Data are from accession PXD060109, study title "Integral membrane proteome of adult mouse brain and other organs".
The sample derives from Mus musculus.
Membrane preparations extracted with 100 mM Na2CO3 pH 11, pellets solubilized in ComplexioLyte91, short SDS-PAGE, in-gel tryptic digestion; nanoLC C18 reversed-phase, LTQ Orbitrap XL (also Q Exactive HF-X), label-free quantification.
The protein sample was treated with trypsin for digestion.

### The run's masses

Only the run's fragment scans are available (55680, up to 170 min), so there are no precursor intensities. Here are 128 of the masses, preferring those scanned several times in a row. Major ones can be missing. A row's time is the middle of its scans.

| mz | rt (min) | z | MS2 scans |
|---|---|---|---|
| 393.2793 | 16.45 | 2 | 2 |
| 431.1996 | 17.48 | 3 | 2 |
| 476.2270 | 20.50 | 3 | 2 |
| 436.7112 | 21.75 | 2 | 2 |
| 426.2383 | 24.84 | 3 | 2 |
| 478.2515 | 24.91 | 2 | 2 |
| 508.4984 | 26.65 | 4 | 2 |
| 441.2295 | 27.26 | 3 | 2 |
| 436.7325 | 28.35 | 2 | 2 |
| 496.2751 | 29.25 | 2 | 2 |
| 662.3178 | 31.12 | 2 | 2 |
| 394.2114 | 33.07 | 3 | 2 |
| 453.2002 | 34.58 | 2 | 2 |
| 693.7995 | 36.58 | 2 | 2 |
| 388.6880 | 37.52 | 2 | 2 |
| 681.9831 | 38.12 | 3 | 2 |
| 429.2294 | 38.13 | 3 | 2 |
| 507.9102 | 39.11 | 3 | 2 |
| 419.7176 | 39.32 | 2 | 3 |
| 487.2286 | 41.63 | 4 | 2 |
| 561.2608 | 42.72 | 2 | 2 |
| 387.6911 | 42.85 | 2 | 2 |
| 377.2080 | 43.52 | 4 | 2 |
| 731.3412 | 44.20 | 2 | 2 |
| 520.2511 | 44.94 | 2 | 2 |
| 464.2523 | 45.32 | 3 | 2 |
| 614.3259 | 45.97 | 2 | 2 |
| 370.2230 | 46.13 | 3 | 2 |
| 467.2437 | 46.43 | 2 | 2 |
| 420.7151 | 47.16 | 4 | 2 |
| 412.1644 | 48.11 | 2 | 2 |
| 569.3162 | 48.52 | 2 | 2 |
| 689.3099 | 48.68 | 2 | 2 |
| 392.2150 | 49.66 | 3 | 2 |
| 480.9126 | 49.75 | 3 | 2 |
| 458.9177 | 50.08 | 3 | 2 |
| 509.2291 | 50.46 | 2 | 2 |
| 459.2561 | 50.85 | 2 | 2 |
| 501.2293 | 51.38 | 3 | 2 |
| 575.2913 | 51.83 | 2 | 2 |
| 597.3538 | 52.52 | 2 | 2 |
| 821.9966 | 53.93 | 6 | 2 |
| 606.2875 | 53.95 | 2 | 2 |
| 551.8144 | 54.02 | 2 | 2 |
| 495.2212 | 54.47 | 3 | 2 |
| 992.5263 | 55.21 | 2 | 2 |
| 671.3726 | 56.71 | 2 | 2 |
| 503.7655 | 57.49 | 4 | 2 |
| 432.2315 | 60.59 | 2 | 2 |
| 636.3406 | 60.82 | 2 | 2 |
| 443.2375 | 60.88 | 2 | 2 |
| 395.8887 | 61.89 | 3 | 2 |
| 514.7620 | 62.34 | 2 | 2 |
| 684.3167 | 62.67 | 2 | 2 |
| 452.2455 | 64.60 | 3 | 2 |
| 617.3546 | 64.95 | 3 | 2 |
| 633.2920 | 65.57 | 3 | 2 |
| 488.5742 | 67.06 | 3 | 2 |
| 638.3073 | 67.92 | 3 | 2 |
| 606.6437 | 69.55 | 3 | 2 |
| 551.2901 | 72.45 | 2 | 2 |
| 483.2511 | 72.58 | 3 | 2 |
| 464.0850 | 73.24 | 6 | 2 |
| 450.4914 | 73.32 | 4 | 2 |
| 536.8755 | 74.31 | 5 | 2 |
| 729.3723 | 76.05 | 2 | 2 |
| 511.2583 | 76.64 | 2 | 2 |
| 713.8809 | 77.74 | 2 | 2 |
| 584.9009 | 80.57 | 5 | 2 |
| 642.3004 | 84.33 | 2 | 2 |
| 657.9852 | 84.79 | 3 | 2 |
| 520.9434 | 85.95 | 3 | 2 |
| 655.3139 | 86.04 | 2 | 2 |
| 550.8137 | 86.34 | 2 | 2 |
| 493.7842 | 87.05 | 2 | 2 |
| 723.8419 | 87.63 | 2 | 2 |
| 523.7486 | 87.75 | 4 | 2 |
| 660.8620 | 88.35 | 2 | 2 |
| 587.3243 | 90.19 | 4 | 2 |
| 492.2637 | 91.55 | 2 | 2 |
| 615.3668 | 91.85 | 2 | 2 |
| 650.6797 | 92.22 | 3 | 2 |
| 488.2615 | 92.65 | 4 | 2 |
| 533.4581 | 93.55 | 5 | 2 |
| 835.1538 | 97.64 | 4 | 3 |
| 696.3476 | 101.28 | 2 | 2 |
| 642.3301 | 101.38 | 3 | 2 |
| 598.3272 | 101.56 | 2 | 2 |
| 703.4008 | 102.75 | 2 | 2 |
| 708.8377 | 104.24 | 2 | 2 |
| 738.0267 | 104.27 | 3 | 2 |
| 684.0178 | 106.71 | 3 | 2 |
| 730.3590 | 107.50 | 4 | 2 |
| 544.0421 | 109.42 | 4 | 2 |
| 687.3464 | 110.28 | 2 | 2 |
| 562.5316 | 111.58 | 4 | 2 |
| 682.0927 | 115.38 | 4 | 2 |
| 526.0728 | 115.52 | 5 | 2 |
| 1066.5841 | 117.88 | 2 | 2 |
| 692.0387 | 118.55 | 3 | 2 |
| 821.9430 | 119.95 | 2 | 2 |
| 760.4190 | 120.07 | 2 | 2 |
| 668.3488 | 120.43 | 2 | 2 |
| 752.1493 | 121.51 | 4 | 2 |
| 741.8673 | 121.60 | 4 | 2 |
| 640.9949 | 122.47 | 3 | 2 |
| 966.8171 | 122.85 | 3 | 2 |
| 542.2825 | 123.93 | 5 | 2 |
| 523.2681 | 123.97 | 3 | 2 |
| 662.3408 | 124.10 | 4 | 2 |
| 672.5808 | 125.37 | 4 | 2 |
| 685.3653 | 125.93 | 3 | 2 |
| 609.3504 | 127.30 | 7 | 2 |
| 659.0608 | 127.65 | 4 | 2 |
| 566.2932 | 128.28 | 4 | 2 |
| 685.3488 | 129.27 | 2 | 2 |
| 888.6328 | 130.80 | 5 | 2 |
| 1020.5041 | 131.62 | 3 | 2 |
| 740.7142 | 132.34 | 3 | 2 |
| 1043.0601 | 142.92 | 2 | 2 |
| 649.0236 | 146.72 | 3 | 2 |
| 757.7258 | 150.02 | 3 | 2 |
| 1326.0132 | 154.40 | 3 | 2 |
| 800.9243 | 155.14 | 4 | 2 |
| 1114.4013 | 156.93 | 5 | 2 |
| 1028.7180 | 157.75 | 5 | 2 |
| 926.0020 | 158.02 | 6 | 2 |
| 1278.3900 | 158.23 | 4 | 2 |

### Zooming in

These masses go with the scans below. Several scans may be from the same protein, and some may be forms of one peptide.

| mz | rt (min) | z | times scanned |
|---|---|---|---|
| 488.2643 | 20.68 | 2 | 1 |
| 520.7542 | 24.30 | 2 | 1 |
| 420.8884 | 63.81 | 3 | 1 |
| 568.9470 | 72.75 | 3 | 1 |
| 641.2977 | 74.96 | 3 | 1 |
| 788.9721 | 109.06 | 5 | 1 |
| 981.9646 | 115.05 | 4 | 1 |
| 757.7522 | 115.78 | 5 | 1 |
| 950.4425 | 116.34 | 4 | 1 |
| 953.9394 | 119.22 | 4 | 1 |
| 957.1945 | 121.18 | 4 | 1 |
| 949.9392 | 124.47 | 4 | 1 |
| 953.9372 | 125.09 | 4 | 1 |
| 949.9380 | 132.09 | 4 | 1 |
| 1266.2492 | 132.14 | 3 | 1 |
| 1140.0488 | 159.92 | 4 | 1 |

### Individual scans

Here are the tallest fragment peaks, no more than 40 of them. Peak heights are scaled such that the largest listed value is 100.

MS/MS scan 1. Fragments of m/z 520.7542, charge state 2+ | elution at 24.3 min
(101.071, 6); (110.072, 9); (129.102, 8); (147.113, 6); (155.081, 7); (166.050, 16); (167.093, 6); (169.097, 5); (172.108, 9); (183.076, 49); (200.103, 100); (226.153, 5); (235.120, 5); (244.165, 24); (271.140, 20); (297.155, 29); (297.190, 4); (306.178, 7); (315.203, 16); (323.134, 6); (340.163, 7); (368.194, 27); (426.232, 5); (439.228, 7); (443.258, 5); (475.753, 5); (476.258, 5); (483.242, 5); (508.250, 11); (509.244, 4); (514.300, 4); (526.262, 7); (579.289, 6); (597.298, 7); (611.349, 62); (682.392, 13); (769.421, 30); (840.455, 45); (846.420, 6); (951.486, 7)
Leading candidate: unassigned
Seems to contain ions of: AQASAPAQAPK (2+), giving 147.113 y1; 200.103 b2; 244.165 y2; 271.140 b3; 315.203 y3; 443.258 y4; 514.300 y5; 526.262 b6; 597.298 b7; 611.349 y6; 682.392 y7; 769.421 y8; 840.455 y9

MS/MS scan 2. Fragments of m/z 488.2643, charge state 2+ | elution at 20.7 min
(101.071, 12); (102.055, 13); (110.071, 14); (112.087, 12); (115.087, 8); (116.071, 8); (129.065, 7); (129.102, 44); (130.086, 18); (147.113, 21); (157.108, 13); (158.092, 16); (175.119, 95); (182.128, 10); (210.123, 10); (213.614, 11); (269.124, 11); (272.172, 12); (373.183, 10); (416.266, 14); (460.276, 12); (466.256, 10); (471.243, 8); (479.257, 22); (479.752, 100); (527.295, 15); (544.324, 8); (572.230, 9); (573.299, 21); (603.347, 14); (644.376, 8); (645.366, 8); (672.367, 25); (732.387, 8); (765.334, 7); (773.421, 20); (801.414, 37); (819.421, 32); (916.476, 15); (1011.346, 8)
Leading candidate: RSETVVER
ID confidence: 99%
Source protein: Plexin-B2 (Plxnb2, B2RXS4)
Fragment annotation: 102.055 imm(E); 112.087 imm(R-NH3); 157.108 y1-H2O; 158.092 y1-NH3; 175.119 y1; 373.183 b3; 479.257 p-H2O++; 479.752 p-NH3++; 573.299 b5; 603.347 y5; 644.376 a6; 672.367 b6; 732.387 y6; 801.414 b7; 819.421 y7

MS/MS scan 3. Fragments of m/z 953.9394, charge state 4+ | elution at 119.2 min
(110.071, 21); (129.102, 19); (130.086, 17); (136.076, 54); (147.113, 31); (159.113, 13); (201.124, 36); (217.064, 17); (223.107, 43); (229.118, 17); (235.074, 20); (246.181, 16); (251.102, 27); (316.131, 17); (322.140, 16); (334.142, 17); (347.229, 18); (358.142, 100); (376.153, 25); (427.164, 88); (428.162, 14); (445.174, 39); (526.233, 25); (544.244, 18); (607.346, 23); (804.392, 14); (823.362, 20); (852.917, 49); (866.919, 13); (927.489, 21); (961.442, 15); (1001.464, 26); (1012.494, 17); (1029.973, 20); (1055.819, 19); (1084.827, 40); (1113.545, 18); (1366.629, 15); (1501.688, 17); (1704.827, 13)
Leading candidate: EVM[+15.9949]SVS[+27.9949]YASTNLEWLHGC[+57.0215]PPPYHTFEEPTYVK
ID confidence: 15%
Close rivals: EVM[+15.9949]SVSYAS[+27.9949]TNLEWLHGC[+57.0215]PPPYHTFEEPTYVK 15%; EVM[+15.9949]SVSYAST[+27.9949]NLEWLHGC[+57.0215]PPPYHTFEEPTYVK 10%; something else 60%
The peaks do not settle the modification site.
Source protein: Cytochrome c oxidase subunit 1 (Mtco1, P00397), if the peptide is right
Fragment annotation under the best match: 110.071 imm(H); 129.102 y1-H2O; 130.086 y1-NH3; 136.076 imm(Y); 147.113 y1; 201.124 a2; 217.064 int(M[+15.9949]S-H2O); 229.118 b2; 235.074 int(M[+15.9949]S); 246.181 y2; 316.131 int(EW); 322.140 int(YAS); 334.142 int(VM[+15.9949]S); 358.142 b3-H2O; 376.153 b3; 445.174 b4-H2O; 544.244 b5-H2O; 607.346 y5; 804.392 y13++; 852.917 y14++; 961.442 y16++; 1012.494 y8; 1029.973 y17++; 1113.545 y9; 1704.827 y14

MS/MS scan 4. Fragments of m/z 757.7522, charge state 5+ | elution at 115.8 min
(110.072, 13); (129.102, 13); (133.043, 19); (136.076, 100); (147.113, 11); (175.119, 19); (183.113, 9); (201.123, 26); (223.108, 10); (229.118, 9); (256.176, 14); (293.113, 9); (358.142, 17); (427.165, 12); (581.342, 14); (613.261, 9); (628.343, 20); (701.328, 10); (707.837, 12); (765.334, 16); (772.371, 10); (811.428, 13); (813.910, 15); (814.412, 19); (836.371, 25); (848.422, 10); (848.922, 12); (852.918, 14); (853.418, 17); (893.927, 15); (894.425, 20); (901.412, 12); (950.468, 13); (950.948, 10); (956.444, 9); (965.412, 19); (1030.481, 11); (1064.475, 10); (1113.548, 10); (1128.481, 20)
Leading candidate: EVMSVSYSSTNLEWLHGC[+57.0215]PPPYHTFEEPTYVK
ID confidence: 40%
Close rivals: EVM[+15.9949]SVSYASTNLEWLHGC[+57.0215]PPPYHTFEEPTYVK 20%; something else 40%
Different peptides fit this precursor.
Fragment annotation under the best match: 110.072 imm(H); 129.102 y1-H2O; 133.043 imm(C(cam)); 136.076 imm(Y); 147.113 y1; 201.123 a2; 229.118 b2; 852.918 y14++; 853.418 y14++ isotope; 1113.548 y9

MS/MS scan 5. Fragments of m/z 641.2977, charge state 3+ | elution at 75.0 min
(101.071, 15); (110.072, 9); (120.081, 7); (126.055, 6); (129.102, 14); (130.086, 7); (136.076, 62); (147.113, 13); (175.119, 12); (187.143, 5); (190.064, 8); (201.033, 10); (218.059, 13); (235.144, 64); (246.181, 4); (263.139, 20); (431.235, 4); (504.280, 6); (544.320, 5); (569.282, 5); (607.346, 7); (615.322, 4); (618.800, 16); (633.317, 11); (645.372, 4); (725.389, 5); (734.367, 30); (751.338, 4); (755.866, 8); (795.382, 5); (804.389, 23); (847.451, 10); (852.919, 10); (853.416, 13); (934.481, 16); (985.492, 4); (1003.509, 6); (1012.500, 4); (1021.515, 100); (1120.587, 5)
Leading candidate: GC[+57.0215]PPPYHTFEEPTYVK
ID confidence: 90%
Source protein: Cytochrome c oxidase subunit 1 (Mtco1, P00397)
Fragment annotation: 110.072 imm(H); 120.081 imm(F); 129.102 y1-H2O; 130.086 y1-NH3; 136.076 imm(Y); 147.113 y1; 190.064 a2; 218.059 b2; 246.181 y2; 607.346 y5; 755.866 y12++; 795.382 y13-H2O++; 804.389 y13++; 852.919 y14++; 853.416 y14++ isotope; 1012.500 y8

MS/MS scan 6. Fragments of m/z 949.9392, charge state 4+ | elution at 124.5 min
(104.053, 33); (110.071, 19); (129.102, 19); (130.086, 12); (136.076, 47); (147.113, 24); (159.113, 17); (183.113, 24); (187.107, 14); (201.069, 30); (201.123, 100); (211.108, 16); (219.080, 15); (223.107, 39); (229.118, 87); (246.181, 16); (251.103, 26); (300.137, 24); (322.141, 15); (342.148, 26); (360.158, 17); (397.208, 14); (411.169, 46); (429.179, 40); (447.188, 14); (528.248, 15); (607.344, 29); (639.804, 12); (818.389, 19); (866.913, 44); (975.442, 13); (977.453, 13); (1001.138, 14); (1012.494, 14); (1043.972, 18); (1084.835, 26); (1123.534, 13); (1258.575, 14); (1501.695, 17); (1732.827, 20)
Leading candidate: EVMSVSYASTNLEWLHGC[+57.0215]PPPYHT[+27.9949]FEEPTYVK
ID confidence: 40%
Close rivals: something else 60%
Source protein: Cytochrome c oxidase subunit 1 (Mtco1, P00397), if the peptide is right
Fragment annotation: 104.053 imm(M); 110.071 imm(H); 129.102 y1-H2O; 130.086 y1-NH3; 136.076 imm(Y); 147.113 y1; 159.113 int(SV-CO); 187.107 int(SV); 201.069 int(MS-H2O); 201.123 a2; 211.108 b2-H2O; 219.080 int(MS); 223.107 int(SY-CO); 229.118 b2; 246.181 y2; 251.103 int(SY); 322.141 int(SYA); 342.148 b3-H2O; 360.158 b3; 429.179 b4-H2O; 447.188 b4; 528.248 b5-H2O; 607.344 y5; 639.804 y10++; 818.389 y13++; 866.913 y14++; 975.442 y16++; 977.453 y24+++; 1001.138 y25+++; 1012.494 y8; 1043.972 y17++; 1123.534 y9-H2O; 1732.827 y14

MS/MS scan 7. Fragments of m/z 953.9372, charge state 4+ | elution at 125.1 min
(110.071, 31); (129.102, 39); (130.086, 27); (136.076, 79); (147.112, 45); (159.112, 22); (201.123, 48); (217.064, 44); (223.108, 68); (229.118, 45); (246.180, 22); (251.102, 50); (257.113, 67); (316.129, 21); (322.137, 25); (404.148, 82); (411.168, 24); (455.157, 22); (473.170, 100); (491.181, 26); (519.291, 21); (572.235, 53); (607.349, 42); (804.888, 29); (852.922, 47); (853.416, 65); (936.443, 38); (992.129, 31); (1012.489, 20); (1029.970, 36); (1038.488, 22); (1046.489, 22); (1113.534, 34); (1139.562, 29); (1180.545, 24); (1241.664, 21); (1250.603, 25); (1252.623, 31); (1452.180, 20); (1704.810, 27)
Leading candidate: [+27.9949]-EVM[+15.9949]SVSYASTNLEWLHGC[+57.0215]PPPYHTFEEPTYVK
ID confidence: 40%
Close rivals: something else 60%
Source protein: Cytochrome c oxidase subunit 1 (Mtco1, P00397), if the peptide is right
Fragment annotation: 110.071 imm(H); 129.102 y1-H2O; 130.086 y1-NH3; 136.076 imm(Y); 147.112 y1; 223.108 int(SY-CO); 229.118 a2; 246.180 y2; 251.102 int(SY); 257.113 b2; 316.129 int(EW); 322.137 int(SYA); 404.148 b3; 473.170 b4-H2O; 491.181 b4; 572.235 b5-H2O; 607.349 y5; 852.922 y14++; 1012.489 y8; 1029.970 y17++; 1113.534 y9; 1250.603 y10; 1704.810 y14

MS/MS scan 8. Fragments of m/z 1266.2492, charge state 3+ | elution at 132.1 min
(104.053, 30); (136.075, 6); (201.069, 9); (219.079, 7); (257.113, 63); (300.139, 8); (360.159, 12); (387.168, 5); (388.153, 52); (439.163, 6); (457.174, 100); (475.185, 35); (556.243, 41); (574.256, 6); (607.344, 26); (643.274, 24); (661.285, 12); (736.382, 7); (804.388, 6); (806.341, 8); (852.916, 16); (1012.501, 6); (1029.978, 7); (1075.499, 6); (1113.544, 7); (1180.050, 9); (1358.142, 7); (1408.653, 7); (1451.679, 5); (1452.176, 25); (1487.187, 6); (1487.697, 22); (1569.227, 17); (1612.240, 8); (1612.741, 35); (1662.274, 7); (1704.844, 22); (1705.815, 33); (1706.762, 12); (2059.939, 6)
Leading candidate: [+27.9949]-EVMSVSYASTNLEWLHGC[+57.0215]PPPYHTFEEPTYVK
ID confidence: 40%
Close rivals: something else 60%
Source protein: Cytochrome c oxidase subunit 1 (Mtco1, P00397), if the peptide is right
Fragment annotation: 104.053 imm(M); 136.075 imm(Y); 201.069 int(MS-H2O); 219.079 int(MS); 257.113 b2; 360.159 a3; 388.153 b3; 457.174 b4-H2O; 475.185 b4; 556.243 b5-H2O; 574.256 b5; 607.344 y5; 643.274 b6-H2O; 661.285 b6; 736.382 y6; 804.388 y13++; 806.341 b7-H2O; 852.916 y14++; 1012.501 y8; 1029.978 y17++; 1113.544 y9; 1451.679 y24++; 1487.187 y25++; 1612.240 y27++

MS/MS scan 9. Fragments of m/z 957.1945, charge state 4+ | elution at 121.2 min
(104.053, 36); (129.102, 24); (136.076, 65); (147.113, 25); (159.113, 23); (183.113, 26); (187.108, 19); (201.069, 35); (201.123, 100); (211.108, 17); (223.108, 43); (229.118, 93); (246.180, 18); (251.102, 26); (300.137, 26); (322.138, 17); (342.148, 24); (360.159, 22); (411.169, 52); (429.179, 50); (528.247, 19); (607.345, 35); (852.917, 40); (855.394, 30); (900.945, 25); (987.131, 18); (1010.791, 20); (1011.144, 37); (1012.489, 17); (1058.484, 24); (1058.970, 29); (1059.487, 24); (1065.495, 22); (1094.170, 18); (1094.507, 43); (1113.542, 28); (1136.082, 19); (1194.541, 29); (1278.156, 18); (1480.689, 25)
Leading candidate: EVMSVSYASTNLEWLH[+57.0215]GC[+57.0215]PPPYHTFEEPTYVK
ID confidence: 35%
Close rivals: something else 65%
Source protein: Cytochrome c oxidase subunit 1 (Mtco1, P00397), if the peptide is right
Fragment annotation: 104.053 imm(M); 129.102 y1-H2O; 136.076 imm(Y); 147.113 y1; 159.113 int(SV-CO); 187.108 int(SV); 201.123 a2; 211.108 b2-H2O; 223.108 int(SY-CO); 229.118 b2; 246.180 y2; 251.102 int(SY); 322.138 int(SYA); 342.148 b3-H2O; 360.159 b3; 429.179 b4-H2O; 528.247 b5-H2O; 607.345 y5; 852.917 y14++; 987.131 y24+++; 1012.489 y8; 1058.484 y17++; 1094.170 y27+++; 1094.507 y27+++ isotope; 1113.542 y9

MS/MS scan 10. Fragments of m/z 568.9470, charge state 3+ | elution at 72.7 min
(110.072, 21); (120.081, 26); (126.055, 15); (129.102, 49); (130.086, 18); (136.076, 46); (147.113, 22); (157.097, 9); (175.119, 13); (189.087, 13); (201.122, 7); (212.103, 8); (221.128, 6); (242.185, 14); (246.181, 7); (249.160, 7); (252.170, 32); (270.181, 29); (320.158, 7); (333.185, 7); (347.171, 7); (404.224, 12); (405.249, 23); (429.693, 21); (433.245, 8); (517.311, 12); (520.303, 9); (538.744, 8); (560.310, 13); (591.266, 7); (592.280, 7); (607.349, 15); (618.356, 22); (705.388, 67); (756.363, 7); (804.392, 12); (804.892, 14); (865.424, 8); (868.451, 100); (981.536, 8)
Relative to scan 5, the neutral mass is about 217.05 Da lighter. Shared peaks include scan 5's y1, y2, y5 and y13++.
Leading candidate: PPPYHTFEEPTYVK
ID confidence: 99%
Source protein: Cytochrome c oxidase subunit 1 (Mtco1, P00397)
Fragment annotation: 110.072 imm(H); 120.081 imm(F); 129.102 y1-H2O; 130.086 y1-NH3; 136.076 imm(Y); 147.113 y1; 246.181 y2; 347.171 b6++; 592.280 b5; 607.349 y5; 804.392 y13++; 804.892 y13++ isotope; 865.424 y7

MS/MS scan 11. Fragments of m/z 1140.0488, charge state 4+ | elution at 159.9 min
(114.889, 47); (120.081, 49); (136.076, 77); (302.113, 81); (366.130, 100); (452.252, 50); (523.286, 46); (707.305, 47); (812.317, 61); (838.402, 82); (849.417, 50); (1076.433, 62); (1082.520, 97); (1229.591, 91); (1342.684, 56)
Leading candidate: YSDYPDAYTTWNTVSSMGSFISLTAVLIMIFMIWEAFASK
ID confidence: 60%
Close rivals: something else 40%
Source protein: Cytochrome c oxidase subunit 1 (Mtco1, P00397), if the peptide is right
Fragment annotation: 120.081 imm(F); 136.076 imm(Y); 366.130 b3; 452.252 y4; 523.286 y5; 812.317 b7; 838.402 y7; 1076.433 b9; 1082.520 y9; 1229.591 y10; 1342.684 y11

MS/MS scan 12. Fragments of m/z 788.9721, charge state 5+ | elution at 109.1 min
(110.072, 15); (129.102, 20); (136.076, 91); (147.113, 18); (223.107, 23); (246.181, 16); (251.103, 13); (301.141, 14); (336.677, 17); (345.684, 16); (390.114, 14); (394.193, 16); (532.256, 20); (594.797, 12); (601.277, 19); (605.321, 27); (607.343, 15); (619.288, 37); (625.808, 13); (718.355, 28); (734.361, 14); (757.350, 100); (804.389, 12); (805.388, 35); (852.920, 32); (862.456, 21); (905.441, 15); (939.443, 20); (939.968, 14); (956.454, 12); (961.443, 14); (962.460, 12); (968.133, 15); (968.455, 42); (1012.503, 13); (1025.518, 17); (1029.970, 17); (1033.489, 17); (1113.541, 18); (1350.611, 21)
Compared with scan 5, this peptide measures about 2018.95 Da heavier. The peaks in common include scan 5's y1, y2, y5, y8, y13++ and y14++.
Leading candidate: REVM[+15.9949]SVSYASTNLEWLHGC[+57.0215]PPPYHTFEEPTYVK
ID confidence: 99%
Source protein: Cytochrome c oxidase subunit 1 (Mtco1, P00397)
Fragment annotation: 110.072 imm(H); 129.102 y1-H2O; 136.076 imm(Y); 147.113 y1; 223.107 int(SY-CO); 246.181 y2; 251.103 int(SY); 301.141 b5-H2O++; 394.193 b7-H2O++; 532.256 b4; 601.277 b5-H2O; 607.343 y5; 619.288 b5; 625.808 y10++; 718.355 b6; 804.389 y13++; 805.388 b7; 852.920 y14++; 905.441 y22+++; 961.443 y16++; 968.133 y24+++; 968.455 b8; 1012.503 y8; 1029.970 y17++; 1113.541 y9

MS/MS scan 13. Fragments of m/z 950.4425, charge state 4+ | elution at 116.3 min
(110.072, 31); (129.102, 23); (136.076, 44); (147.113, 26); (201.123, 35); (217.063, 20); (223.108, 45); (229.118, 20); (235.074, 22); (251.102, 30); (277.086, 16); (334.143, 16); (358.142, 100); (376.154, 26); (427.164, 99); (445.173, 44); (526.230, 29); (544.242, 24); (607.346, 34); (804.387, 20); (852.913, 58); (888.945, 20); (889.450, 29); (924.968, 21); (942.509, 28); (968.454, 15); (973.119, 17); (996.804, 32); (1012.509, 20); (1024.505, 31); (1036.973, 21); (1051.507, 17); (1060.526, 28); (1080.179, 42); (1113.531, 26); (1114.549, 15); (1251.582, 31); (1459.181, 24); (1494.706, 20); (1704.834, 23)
Leading candidate: EVM[+15.9949]SVSYASTNLEWLHGC[+71.0371]PPPYHTFEEPTYVK
ID confidence: 40%
Close rivals: something else 60%
Source protein: Cytochrome c oxidase subunit 1 (Mtco1, P00397), if the peptide is right
Fragment annotation: 110.072 imm(H); 129.102 y1-H2O; 136.076 imm(Y); 147.113 y1; 201.123 a2; 217.063 int(M[+15.9949]S-H2O); 223.108 int(SY-CO); 229.118 b2; 235.074 int(M[+15.9949]S); 251.102 int(SY); 334.143 int(VM[+15.9949]S); 358.142 b3-H2O; 376.154 b3; 445.173 b4-H2O; 544.242 b5-H2O; 607.346 y5; 804.387 y13++; 852.913 y14++; 968.454 y16++; 1012.509 y8; 1036.973 y17++; 1113.531 y9; 1459.181 b25-NH3++; 1704.834 y14

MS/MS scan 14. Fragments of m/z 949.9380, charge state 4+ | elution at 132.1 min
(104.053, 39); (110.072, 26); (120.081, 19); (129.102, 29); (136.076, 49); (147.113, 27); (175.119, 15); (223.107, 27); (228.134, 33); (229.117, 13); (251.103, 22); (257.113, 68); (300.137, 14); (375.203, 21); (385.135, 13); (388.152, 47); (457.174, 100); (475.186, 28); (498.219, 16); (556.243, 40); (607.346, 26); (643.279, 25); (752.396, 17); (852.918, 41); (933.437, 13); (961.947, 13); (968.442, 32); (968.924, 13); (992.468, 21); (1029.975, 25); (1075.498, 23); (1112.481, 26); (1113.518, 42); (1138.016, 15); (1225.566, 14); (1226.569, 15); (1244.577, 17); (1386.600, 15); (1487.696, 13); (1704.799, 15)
Leading candidate: [+27.9949]-EVMSVSYASTNLEWLHGC[+57.0215]PPPYHTFEEPTYVK
ID confidence: 40%
Close rivals: something else 60%
Source protein: Cytochrome c oxidase subunit 1 (Mtco1, P00397), if the peptide is right
Fragment annotation: 104.053 imm(M); 110.072 imm(H); 120.081 imm(F); 129.102 y1-H2O; 136.076 imm(Y); 147.113 y1; 223.107 int(SY-CO); 228.134 int(NL); 229.117 a2; 251.103 int(SY); 257.113 b2; 388.152 b3; 457.174 b4-H2O; 475.186 b4; 556.243 b5-H2O; 607.346 y5; 643.279 b6-H2O; 852.918 y14++; 1029.975 y17++

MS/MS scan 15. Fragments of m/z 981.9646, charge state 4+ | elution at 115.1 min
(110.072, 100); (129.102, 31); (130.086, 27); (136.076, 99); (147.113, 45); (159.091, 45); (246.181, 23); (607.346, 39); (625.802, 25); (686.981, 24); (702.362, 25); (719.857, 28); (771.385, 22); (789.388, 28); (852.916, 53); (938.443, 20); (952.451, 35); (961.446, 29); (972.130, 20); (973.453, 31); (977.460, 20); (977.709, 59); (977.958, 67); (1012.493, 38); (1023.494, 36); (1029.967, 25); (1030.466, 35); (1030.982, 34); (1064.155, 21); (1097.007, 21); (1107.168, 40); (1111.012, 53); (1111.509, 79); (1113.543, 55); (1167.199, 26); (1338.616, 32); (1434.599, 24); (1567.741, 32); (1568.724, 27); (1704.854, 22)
Against scan 12, this peptide measures about 15.99 Da lighter. Shared peaks include that scan's y2, y5, y8, y9, y10++, y14++, y16++ and y17++. Moved by the same mass: that scan's b6 to 702.362, b7 to 789.388, b8 to 952.451.
Leading candidate: REVMSVSYASTNLEWLHGC[+57.0215]PPPYHTFEEPTYVK
ID confidence: 99%
Source protein: Cytochrome c oxidase subunit 1 (Mtco1, P00397)
Fragment annotation: 110.072 imm(H); 129.102 y1-H2O; 130.086 y1-NH3; 136.076 imm(Y); 147.113 y1; 159.091 imm(W); 246.181 y2; 607.346 y5; 625.802 y10++; 686.981 y17+++; 702.362 b6; 719.857 b13++; 771.385 b7-H2O; 789.388 b7; 852.916 y14++; 952.451 b8; 961.446 y16++; 977.460 p-H2O++++; 977.709 p-NH3++++; 977.958 p-NH3++++ isotope; 1012.493 y8; 1023.494 b9; 1029.967 y17++; 1030.466 y17++ isotope; 1030.982 b18++; 1111.012 b19++; 1111.509 b19++ isotope; 1113.543 y9; 1567.741 b14; 1568.724 y26++; 1704.854 y14

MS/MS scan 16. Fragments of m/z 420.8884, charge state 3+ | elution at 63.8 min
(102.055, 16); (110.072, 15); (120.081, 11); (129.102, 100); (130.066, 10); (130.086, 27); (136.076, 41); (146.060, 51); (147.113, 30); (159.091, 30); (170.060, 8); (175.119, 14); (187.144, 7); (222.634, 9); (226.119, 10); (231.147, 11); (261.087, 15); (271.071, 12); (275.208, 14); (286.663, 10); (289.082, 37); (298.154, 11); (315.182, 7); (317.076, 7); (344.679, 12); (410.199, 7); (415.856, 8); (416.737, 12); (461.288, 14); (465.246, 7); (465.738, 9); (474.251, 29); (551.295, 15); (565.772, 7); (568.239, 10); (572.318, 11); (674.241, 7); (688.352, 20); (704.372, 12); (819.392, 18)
Leading candidate: INTLMHYNVR
ID confidence: 90%
Source protein: Plexin-B2 (Plxnb2, B2RXS4)
Fragment annotation: 110.072 imm(H); 136.076 imm(Y); 175.119 y1; 344.679 y5++; 410.199 y6++; 551.295 y4; 565.772 y9-NH3++; 688.352 y5; 819.392 y6

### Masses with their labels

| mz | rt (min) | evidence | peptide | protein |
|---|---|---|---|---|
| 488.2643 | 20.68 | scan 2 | RSETVVER | Plxnb2 |
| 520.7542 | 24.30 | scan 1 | unlabelled | - |
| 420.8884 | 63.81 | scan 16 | INTLMHYNVR | Plxnb2 |
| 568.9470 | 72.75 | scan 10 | PPPYHTFEEPTYVK | Mtco1 |
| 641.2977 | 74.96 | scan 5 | GC[+57.0215]PPPYHTFEEPTYVK | Mtco1 |
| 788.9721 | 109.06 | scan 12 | REVM[+15.9949]SVSYASTNLEWLHGC[+57.0215]PPPYHTFEEPTYVK | Mtco1 |
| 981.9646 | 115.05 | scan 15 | REVMSVSYASTNLEWLHGC[+57.0215]PPPYHTFEEPTYVK | Mtco1 |
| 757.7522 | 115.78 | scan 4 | EVMSVSYSSTNLEWLHGC[+57.0215]PPPYHTFEEPTYVK (only a guess) | - |
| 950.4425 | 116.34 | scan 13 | EVM[+15.9949]SVSYASTNLEWLHGC[+71.0371]PPPYHTFEEPTYVK (only a guess) | Mtco1, if the peptide is right |
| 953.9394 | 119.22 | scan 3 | EVM[+15.9949]SVS[+27.9949]YASTNLEWLHGC[+57.0215]PPPYHTFEEPTYVK (only a guess) | Mtco1, if the peptide is right |
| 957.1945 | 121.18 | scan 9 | EVMSVSYASTNLEWLH[+57.0215]GC[+57.0215]PPPYHTFEEPTYVK (only a guess) | Mtco1, if the peptide is right |
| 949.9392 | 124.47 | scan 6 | EVMSVSYASTNLEWLHGC[+57.0215]PPPYHT[+27.9949]FEEPTYVK (only a guess) | Mtco1, if the peptide is right |
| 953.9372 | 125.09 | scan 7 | [+27.9949]-EVM[+15.9949]SVSYASTNLEWLHGC[+57.0215]PPPYHTFEEPTYVK (only a guess) | Mtco1, if the peptide is right |
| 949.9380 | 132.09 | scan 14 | [+27.9949]-EVMSVSYASTNLEWLHGC[+57.0215]PPPYHTFEEPTYVK (only a guess) | Mtco1, if the peptide is right |
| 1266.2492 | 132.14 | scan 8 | [+27.9949]-EVMSVSYASTNLEWLHGC[+57.0215]PPPYHTFEEPTYVK (only a guess) | Mtco1, if the peptide is right |
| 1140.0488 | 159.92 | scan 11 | YSDYPDAYTTWNTVSSMGSFISLTAVLIMIFMIWEAFASK (uncertain) | Mtco1, if the peptide is right |

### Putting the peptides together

- Scans 2 and 16: 2 peptides of Plexin-B2 (Plxnb2, B2RXS4). These scans cover residues 1396-1403 and 1546-1555 of its 1842 residues.
- Scans 5, 10, 12 and 15: 3 peptides of Cytochrome c oxidase subunit 1 (Mtco1, P00397). These scans cover residues 480-512 of its 514 residues. Scans 3, 6, 7, 8, 9, 11, 13 and 14 may belong here too.